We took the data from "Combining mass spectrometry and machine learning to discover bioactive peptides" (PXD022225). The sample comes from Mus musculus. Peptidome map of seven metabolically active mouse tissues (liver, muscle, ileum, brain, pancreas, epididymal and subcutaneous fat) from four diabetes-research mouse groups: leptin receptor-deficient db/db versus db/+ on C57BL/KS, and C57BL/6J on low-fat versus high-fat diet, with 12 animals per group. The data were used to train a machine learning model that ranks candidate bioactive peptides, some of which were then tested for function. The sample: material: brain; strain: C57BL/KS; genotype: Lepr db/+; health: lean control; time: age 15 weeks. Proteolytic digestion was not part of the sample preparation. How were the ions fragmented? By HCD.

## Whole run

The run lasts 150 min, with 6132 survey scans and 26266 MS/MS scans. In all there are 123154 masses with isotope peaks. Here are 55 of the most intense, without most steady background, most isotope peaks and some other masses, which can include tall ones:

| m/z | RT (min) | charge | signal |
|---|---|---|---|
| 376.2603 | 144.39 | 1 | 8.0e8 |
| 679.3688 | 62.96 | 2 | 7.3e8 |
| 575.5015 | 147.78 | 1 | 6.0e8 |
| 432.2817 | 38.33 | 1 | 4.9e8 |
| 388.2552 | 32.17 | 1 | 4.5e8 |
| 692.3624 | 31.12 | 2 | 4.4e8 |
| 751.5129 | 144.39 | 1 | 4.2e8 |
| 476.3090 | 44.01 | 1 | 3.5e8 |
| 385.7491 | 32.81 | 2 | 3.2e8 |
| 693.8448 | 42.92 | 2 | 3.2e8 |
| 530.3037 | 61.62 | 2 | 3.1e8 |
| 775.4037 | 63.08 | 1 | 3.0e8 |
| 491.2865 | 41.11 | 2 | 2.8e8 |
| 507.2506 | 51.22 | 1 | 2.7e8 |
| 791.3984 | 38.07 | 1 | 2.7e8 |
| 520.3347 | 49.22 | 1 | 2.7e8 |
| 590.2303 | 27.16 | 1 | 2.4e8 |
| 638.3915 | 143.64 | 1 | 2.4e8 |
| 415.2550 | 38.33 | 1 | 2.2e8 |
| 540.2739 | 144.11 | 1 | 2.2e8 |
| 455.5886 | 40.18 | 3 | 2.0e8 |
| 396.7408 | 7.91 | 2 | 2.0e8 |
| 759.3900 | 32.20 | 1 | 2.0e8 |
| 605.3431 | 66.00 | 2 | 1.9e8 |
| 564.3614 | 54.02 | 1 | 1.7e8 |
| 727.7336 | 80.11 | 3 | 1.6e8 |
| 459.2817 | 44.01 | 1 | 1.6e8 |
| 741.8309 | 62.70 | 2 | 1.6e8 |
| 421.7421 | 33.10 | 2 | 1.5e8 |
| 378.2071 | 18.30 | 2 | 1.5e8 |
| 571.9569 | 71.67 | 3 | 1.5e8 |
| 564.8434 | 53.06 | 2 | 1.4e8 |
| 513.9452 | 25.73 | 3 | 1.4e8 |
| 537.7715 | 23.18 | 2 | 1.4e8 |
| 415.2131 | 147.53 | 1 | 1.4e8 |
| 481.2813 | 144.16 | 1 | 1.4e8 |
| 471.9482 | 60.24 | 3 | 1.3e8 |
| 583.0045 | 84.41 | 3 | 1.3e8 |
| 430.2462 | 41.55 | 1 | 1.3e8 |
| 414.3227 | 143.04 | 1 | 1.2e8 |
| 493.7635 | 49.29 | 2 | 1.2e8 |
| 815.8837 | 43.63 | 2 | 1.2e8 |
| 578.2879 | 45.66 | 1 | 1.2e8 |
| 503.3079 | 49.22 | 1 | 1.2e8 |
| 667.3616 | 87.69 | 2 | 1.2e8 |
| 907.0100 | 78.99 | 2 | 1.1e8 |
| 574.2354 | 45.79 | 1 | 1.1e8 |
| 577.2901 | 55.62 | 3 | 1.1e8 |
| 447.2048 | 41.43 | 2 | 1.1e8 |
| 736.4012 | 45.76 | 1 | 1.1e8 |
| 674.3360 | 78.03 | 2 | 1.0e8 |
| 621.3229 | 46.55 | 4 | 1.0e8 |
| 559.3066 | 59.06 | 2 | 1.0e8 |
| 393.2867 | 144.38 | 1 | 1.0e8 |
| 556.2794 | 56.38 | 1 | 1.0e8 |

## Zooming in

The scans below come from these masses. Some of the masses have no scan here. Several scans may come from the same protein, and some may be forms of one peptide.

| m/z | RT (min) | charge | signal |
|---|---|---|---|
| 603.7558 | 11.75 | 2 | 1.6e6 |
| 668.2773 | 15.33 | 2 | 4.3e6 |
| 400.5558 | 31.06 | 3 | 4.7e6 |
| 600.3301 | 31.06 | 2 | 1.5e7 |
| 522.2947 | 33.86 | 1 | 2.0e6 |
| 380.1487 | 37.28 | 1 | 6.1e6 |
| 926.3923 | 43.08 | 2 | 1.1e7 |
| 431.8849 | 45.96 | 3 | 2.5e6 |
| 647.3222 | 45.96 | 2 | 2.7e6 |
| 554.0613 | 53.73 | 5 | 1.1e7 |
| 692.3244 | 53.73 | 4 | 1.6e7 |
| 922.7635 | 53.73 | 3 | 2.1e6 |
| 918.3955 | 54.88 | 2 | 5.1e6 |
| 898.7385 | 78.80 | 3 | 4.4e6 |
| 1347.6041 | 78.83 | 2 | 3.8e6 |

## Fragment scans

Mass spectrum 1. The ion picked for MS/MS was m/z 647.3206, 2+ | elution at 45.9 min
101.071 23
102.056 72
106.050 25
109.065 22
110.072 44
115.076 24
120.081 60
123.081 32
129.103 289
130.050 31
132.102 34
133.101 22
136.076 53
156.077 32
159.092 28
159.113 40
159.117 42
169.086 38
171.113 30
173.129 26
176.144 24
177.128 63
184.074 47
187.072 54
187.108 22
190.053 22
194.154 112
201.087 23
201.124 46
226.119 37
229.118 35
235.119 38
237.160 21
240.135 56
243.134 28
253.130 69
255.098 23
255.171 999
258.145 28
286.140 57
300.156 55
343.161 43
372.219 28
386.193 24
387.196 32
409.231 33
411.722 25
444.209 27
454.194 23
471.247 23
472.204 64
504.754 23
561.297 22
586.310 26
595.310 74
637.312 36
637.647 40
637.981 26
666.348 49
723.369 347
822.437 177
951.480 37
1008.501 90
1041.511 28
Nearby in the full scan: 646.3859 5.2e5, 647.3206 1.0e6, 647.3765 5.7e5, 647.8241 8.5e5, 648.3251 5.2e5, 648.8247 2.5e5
Ions assigned: y6 at 723.369; y7 at 822.437; y9 at 1008.501; y4 at 595.310; imm(E) at 102.056; y2 at 253.130; b5 at 472.204; b3 at 286.140; internal-LGE at 300.156; y5 at 666.348; imm(H) at 110.072; b4 at 343.161; y2-H2O at 235.119; y8 at 951.480; y3 at 409.231; y1 at 156.077; imm(W) at 159.092; b10 at 1041.511; a3 at 258.145; a5 at 444.209; y7++ at 411.722; b5-H2O at 454.194; internal-GAWR at 471.247; y9++ at 504.754; y10++ at 561.297
Potential peptides:
  GDLGEVGAWRPH (0.99)
Protein: Pro-thyrotropin-releasing hormone (Trh, Q62361)

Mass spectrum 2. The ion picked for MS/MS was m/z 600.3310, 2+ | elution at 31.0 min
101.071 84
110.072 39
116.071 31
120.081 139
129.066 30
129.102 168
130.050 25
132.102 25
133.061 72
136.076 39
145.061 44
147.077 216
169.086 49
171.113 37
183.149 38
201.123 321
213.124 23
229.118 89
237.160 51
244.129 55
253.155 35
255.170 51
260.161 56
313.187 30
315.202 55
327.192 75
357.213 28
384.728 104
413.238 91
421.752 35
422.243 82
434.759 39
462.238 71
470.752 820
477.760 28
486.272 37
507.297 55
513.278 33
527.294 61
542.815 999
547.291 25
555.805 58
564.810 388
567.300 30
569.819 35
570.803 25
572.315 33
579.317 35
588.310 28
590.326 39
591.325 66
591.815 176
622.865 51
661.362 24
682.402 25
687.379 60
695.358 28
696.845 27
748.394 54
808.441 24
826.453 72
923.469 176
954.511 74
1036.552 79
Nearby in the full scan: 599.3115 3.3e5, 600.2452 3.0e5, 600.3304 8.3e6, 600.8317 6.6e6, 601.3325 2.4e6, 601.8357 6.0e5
Ions assigned: y10++ at 542.815; b8++ at 470.752; a2 at 201.123; y2 at 147.077; b8-NH3 at 923.469; precursor-NH3++ at 591.815; b6++ at 384.728; b7++ at 413.238; b2 at 229.118; imm(Q) at 101.071; y8++ at 422.243; b9-NH3 at 1036.552; y9-NH3 at 954.511; y8-NH3 at 826.453; b8-NH3++ at 462.238; precursor-H2O++ at 591.325; b9++ at 527.294; y7 at 687.379; b10++ at 555.805; y3 at 260.161; internal-LG at 171.113; y9++ at 486.272; b4 at 513.278; y2-H2O at 129.066; y9-NH3++ at 477.760; y6 at 588.310; b10-NH3++ at 547.291; b7-NH3 at 808.441
Potential peptides:
  DLQRVRGDLGA (0.99)
Protein: Pro-thyrotropin-releasing hormone (Trh, Q62361)

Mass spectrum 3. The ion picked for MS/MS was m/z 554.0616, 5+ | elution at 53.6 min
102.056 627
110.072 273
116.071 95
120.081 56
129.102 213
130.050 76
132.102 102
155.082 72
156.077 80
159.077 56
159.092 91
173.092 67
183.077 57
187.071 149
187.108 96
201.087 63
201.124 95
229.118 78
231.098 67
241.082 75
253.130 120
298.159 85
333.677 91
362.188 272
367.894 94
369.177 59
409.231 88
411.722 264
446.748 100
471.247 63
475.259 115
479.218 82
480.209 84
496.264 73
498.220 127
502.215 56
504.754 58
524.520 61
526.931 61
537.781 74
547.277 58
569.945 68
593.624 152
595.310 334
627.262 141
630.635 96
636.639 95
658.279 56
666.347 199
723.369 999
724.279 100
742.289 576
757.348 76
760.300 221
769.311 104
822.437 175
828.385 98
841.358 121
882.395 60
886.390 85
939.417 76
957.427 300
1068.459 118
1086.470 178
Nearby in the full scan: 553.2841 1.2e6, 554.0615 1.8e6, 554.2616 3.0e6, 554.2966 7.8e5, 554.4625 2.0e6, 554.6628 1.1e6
Relative to scan 1, this peptide measures about 1472.64 Da heavier. Recurring here: that scan's y2, y3, y4, y5, y6, y7, y7++ and y9++.
Ions assigned: y6 at 723.369; a1 at 102.056; b6-H2O at 742.289; y4 at 595.310; imm(H) at 110.072; y6++ at 362.188; y7++ at 411.722; b6 at 760.300; y5 at 666.347; y7 at 822.437; y16+++ at 593.624; internal-GE at 187.071; b5-H2O at 627.262; b4-H2O at 498.220; b7-H2O at 841.358; y2 at 253.130; internal-VE-CO at 201.124; y17+++ at 636.639; imm(W) at 159.092; y5++ at 333.677; y3 at 409.231; y4++ at 298.159; y1 at 156.077; internal-VE at 229.118; b2-H2O at 241.082; y15+++ at 569.945; internal-EA-CO at 173.092; a2 at 231.098; internal-EA at 201.087; internal-GAWR at 471.247; y14+++ at 526.931; b3-H2O at 369.177; y9++ at 504.754; internal-EA-H2O at 183.077; internal-GE-CO at 159.077; internal-KEED at 502.215
Potential peptides:
  EEKEEDVEAEERGDLGEVGAWRPH (0.99)
Protein: Pro-thyrotropin-releasing hormone (Trh, Q62361)

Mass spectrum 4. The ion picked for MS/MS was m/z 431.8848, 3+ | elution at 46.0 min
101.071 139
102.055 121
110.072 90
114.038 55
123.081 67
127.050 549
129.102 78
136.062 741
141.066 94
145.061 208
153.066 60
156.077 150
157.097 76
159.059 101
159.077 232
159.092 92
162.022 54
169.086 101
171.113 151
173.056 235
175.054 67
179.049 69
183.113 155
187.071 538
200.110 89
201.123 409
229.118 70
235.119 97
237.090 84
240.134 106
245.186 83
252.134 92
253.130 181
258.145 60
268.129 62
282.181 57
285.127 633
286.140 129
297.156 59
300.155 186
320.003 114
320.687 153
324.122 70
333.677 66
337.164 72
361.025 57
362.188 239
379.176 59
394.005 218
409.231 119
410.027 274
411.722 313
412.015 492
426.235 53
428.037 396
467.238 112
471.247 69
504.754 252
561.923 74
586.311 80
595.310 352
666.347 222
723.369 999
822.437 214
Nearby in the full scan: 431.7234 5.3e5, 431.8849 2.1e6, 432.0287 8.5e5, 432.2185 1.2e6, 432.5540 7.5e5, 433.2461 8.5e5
The same neutral mass as scan 1, in a different charge state and at about the same time. The peaks in common include that scan's y2, y3, y4, y5, y6, y7, y7++ and y9++.
Ions assigned: y6 at 723.369; y4 at 595.310; y7++ at 411.722; y9++ at 504.754; y6++ at 362.188; b2 at 173.056; y5 at 666.347; y7 at 822.437; a2 at 145.061; internal-LGE at 300.155; y2 at 253.130; y1 at 156.077; b3 at 286.140; imm(E) at 102.055; y3 at 409.231; y8-H2O++ at 467.238; y2-H2O at 235.119; imm(W) at 159.092; imm(H) at 110.072; internal-GAWR at 471.247; y5++ at 333.677; b3-H2O at 268.129; a3 at 258.145
Potential peptides:
  GDLGEVGAWRPH (0.99)
Protein: Pro-thyrotropin-releasing hormone (Trh, Q62361)

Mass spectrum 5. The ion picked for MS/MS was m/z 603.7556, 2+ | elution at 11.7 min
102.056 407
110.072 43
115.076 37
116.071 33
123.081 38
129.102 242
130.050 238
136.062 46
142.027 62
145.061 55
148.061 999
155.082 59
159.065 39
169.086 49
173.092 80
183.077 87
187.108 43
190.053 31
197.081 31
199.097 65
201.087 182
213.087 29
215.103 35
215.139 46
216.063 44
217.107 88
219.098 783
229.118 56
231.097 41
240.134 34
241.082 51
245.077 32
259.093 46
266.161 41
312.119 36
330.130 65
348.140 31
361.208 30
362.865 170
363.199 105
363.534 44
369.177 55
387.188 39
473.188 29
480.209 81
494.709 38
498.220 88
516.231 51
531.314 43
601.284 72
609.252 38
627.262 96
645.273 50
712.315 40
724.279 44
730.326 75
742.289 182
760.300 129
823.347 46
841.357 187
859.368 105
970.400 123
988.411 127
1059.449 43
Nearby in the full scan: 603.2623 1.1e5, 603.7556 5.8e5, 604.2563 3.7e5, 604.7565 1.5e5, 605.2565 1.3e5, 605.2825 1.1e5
Ions assigned: y1 at 148.061; y2 at 219.098; a1 at 102.056; y1-H2O at 130.050; b7-H2O at 841.357; b6-H2O at 742.289; y2-H2O at 201.087; b6 at 760.300; b8 at 988.411; b8-H2O at 970.400; b7 at 859.368; b5-H2O at 627.262; b4-H2O at 498.220; y3-H2O at 330.130; internal-VE at 229.118; b3-H2O at 369.177; b2-H2O at 241.082; b4 at 516.231; b5 at 645.273; b2 at 259.093; internal-DV-CO at 187.108; b9 at 1059.449; a2 at 231.097; b3 at 387.188; b8++ at 494.709; internal-DV at 215.103; internal-ED at 245.077; y3 at 348.140; internal-EEDV at 473.188
Potential peptides:
  EEKEEDVEAE (0.99)
Protein: Pro-thyrotropin-releasing hormone (Trh, Q62361)

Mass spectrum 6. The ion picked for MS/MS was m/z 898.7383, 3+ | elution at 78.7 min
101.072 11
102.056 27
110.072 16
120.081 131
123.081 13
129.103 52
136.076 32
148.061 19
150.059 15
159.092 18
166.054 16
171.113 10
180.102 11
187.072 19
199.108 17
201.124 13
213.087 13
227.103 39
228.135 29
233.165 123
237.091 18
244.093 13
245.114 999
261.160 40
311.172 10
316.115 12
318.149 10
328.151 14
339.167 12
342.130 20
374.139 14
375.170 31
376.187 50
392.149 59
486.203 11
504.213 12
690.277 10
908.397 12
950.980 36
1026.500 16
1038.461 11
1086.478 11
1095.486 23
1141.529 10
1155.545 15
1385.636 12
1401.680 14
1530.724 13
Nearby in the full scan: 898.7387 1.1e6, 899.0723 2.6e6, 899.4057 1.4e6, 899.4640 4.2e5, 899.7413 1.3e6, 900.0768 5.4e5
Ions assigned: y2 at 245.114; imm(F) at 120.081; a2 at 233.165; y3 at 392.149; b3 at 376.187; b2 at 261.160; y2-H2O at 227.103; internal-GGLM(+15.99) at 375.170; internal-GGL at 228.135; imm(E) at 102.056; b19++ at 1095.486; internal-DPE at 342.130; y1 at 148.061; internal-EG at 187.072; imm(W) at 159.092; y3-H2O at 374.139; y3-CH4SO at 328.151; b11 at 1401.680; internal-DP at 213.087; b12 at 1530.724; internal-EGG at 244.093; internal-EGE at 316.115; b17++ at 1038.461; imm(Q) at 101.072; b19-H2O++ at 1086.478; internal-GLM(+15.99) at 318.149; internal-GL at 171.113
Potential peptides:
  FIDPELQRSWEETEGEEGGLM(+15.99)PE (0.90)
Protein: Pro-thyrotropin-releasing hormone (Trh, Q62361)

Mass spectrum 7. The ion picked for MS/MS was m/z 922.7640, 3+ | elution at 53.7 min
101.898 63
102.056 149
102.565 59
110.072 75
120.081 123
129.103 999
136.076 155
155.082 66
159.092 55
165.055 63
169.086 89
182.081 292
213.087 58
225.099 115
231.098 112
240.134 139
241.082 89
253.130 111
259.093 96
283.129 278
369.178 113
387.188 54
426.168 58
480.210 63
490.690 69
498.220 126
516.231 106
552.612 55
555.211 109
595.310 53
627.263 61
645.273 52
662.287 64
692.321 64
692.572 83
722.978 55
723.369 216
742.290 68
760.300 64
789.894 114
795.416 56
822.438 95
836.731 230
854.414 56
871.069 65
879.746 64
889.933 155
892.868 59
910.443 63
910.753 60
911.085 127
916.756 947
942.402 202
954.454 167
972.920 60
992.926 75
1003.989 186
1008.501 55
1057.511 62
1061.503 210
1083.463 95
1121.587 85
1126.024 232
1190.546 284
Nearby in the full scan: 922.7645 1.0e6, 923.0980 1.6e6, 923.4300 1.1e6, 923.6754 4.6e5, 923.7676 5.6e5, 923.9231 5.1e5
The same neutral mass as scan 3, in a different charge state and at about the same time. Recurring here: scan 3's b6, y2, y4, y6 and y7.
Ions assigned: precursor-H2O+++ at 916.756; y21++ at 1190.546; y20++ at 1126.024; y22+++ at 836.731; y6 at 723.369; y19++ at 1061.503; y18++ at 1003.989; y17++ at 954.454; y16++ at 889.933; a1 at 102.056; b4-H2O at 498.220; y14++ at 789.894; b3-H2O at 369.178; a2 at 231.098; y2 at 253.130; b4 at 516.231; b2 at 259.093; y7 at 822.438; b2-H2O at 241.082; y10 at 1121.587; imm(H) at 110.072; b6-H2O at 742.290; b6 at 760.300; y23+++ at 879.746; b5-H2O at 627.263; b17++ at 972.920; y15++ at 854.414; y9 at 1008.501; imm(W) at 159.092; b3 at 387.188; y4 at 595.310; b5 at 645.273
Potential peptides:
  EEKEEDVEAEERGDLGEVGAWRPH (0.99)
Protein: Pro-thyrotropin-releasing hormone (Trh, Q62361)

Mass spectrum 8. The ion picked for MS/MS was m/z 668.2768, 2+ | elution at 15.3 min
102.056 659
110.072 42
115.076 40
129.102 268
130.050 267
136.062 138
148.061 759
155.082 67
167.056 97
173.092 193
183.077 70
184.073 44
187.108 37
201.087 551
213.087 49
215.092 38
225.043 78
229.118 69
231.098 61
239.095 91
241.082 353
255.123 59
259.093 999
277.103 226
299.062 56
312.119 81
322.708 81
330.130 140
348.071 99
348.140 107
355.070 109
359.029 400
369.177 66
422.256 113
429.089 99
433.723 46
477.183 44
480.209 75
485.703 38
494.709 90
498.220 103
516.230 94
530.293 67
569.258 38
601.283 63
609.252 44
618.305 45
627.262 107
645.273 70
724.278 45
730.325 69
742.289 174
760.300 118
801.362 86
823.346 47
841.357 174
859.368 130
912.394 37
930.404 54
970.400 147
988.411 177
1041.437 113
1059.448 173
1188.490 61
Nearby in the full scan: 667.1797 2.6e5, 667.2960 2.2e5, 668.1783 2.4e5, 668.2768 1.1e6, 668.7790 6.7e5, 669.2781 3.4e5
Relative to scan 5, this peptide measures about 129.04 Da heavier. The peaks in common include that scan's b4, b5, b6, b7, b8, b8++, b9 and y1. Moved by the same mass: that scan's y2 to 348.140 (y3 here), y3 to 477.183 (y4 here).
Ions assigned: b2 at 259.093; y1 at 148.061; a1 at 102.056; internal-EA at 201.087; b2-H2O at 241.082; y1-H2O at 130.050; y2 at 277.103; internal-EA-CO at 173.092; b8 at 988.411; b7-H2O at 841.357; b6-H2O at 742.289; b9 at 1059.448; b8-H2O at 970.400; y3-H2O at 330.130; b7 at 859.368; b6 at 760.300; b9-H2O at 1041.437; y3 at 348.140; b5-H2O at 627.262; b4-H2O at 498.220; b4 at 516.230; b8++ at 494.709; internal-EA-H2O at 183.077; b5 at 645.273; internal-VE at 229.118; b3-H2O at 369.177; a2 at 231.098; b10 at 1188.490; y4 at 477.183; b8-H2O++ at 485.703
Potential peptides:
  EEKEEDVEAEE (0.99)
Protein: Pro-thyrotropin-releasing hormone (Trh, Q62361)

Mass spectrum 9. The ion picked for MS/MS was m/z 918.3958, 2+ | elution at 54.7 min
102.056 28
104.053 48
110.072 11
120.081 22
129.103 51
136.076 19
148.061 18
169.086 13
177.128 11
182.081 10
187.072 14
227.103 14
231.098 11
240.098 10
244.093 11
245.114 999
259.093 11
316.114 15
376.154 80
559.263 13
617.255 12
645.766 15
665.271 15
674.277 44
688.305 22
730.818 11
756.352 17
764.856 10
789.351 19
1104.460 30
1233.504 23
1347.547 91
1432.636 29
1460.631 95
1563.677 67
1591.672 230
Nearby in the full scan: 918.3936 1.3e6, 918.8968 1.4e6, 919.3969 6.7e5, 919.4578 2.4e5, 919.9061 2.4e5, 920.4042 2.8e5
Ions assigned: y2 at 245.114; b14 at 1591.672; b13 at 1460.631; b12 at 1347.547; y3 at 376.154; a14 at 1563.677; imm(M) at 104.053; b12++ at 674.277; b9 at 1104.460; a13 at 1432.636; imm(E) at 102.056; b10 at 1233.504; b5 at 688.305; b6 at 789.351; y1 at 148.061; internal-EGE at 316.114; b12-H2O++ at 665.271; b11++ at 645.766; y2-H2O at 227.103; internal-EG at 187.072; b4 at 559.263; b10++ at 617.255; internal-EGG at 244.093; internal-EE at 259.093; b13++ at 730.818; internal-ET at 231.098
Potential peptides:
  RSWEETEGEEGGLMPE (0.99)
Protein: Pro-thyrotropin-releasing hormone (Trh, Q62361)

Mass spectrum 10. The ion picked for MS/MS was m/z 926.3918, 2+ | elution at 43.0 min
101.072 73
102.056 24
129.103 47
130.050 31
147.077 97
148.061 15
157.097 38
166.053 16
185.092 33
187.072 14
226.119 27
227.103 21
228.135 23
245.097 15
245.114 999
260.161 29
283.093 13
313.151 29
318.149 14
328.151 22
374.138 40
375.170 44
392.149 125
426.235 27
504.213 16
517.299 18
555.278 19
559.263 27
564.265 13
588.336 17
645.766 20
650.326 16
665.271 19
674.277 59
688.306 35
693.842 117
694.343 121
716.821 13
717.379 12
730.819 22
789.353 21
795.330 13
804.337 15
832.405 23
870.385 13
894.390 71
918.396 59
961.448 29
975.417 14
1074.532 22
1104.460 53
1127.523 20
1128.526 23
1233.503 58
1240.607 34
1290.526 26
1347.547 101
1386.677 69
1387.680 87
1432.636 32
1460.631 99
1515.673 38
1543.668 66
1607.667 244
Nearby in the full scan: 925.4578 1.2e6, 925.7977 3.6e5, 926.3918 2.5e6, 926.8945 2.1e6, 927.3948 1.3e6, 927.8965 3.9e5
Compared with scan 9, this peptide measures about 15.99 Da heavier. Recurring here: that scan's b10, b11++, b12, b12++, b13, b13++, y1 and y2. Moved by the same mass: that scan's b14 to 1607.667, y3 to 392.149.
Ions assigned: y2 at 245.114; b14 at 1607.667; y3 at 392.149; b12 at 1347.547; b13 at 1460.631; precursor-CH4SO++ at 894.390; b14-CH4SO at 1543.668; b7 at 918.396; b12++ at 674.277; b10 at 1233.503; b9 at 1104.460; internal-GGLM(+15.99) at 375.170; y3-H2O at 374.138; b5 at 688.306; a13 at 1432.636; y1-H2O at 130.050; b4 at 559.263; b11 at 1290.526; imm(E) at 102.056; internal-GGL at 228.135; y3-CH4SO at 328.151; b13++ at 730.819; b6 at 789.353; y2-H2O at 227.103; b11++ at 645.766; y6-CH4SO at 555.278; b12-H2O++ at 665.271; internal-M(+15.99)P at 245.097; b14++ at 804.337; y1 at 148.061; internal-GLM(+15.99) at 318.149; b8 at 975.417; internal-EG at 187.072; y9-CH4SO at 870.385; b14-H2O++ at 795.330
Potential peptides:
  RSWEETEGEEGGLM(+15.99)PE (0.99)
Protein: Pro-thyrotropin-releasing hormone (Trh, Q62361)

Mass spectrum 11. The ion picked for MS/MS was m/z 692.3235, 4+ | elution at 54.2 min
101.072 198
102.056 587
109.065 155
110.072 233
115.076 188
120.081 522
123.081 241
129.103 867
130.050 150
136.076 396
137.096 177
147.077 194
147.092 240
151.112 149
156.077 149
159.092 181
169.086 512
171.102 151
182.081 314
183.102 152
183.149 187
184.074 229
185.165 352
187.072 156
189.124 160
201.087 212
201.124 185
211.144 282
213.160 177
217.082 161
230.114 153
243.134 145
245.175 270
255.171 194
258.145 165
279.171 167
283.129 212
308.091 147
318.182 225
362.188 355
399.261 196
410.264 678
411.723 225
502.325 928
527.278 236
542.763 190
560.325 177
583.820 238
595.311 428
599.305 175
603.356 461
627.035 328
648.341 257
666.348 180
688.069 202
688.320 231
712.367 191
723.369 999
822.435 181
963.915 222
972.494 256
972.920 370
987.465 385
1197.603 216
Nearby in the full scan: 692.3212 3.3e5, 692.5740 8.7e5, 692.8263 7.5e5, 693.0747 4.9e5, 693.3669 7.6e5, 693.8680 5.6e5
The same neutral mass as scan 7, at another charge. Shared peaks include scan 7's b17++, y4, y6 and y7.
Ions assigned: y6 at 723.369; a1 at 102.056; y4 at 595.311; b17++ at 972.920; y6++ at 362.188; imm(H) at 110.072; precursor-NH3++++ 13C at 688.320; y7++ at 411.723; b17-H2O++ at 963.915; precursor-NH3++++ at 688.069; imm(W) at 159.092; y7 at 822.435; y5 at 666.348; y1 at 156.077
Potential peptides:
  EEKEEDVEAEERGDLGEVGAWRPH (0.60)
  other (0.40)
Protein: Pro-thyrotropin-releasing hormone (Trh, Q62361), if the peptide is right

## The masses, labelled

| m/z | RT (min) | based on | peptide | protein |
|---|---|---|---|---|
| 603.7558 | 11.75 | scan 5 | EEKEEDVEAE | Trh |
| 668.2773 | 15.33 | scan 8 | EEKEEDVEAEE | Trh |
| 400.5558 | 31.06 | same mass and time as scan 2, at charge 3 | DLQRVRGDLGA | Trh |
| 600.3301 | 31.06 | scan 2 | DLQRVRGDLGA | Trh |
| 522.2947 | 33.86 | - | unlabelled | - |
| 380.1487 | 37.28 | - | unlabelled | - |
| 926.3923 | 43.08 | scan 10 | RSWEETEGEEGGLM(+15.99)PE | Trh |
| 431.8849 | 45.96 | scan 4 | GDLGEVGAWRPH | Trh |
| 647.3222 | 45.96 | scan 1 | GDLGEVGAWRPH | Trh |
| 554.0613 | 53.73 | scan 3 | EEKEEDVEAEERGDLGEVGAWRPH | Trh |
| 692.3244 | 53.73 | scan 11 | EEKEEDVEAEERGDLGEVGAWRPH (uncertain) | Trh, if the peptide is right |
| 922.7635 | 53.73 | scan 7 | EEKEEDVEAEERGDLGEVGAWRPH | Trh |
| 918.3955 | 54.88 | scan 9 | RSWEETEGEEGGLMPE | Trh |
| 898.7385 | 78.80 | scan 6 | FIDPELQRSWEETEGEEGGLM(+15.99)PE | Trh |
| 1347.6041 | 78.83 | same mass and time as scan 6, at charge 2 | FIDPELQRSWEETEGEEGGLM(+15.99)PE | Trh |

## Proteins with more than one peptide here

- Scans 1, 2, 3, 4, 5, 6, 7, 8, 9 and 10: 7 peptides of Pro-thyrotropin-releasing hormone (Trh, Q62361). These scans cover residues 57-67, 83-106 and 178-200 of its 256 residues. Scan 11 may belong here too.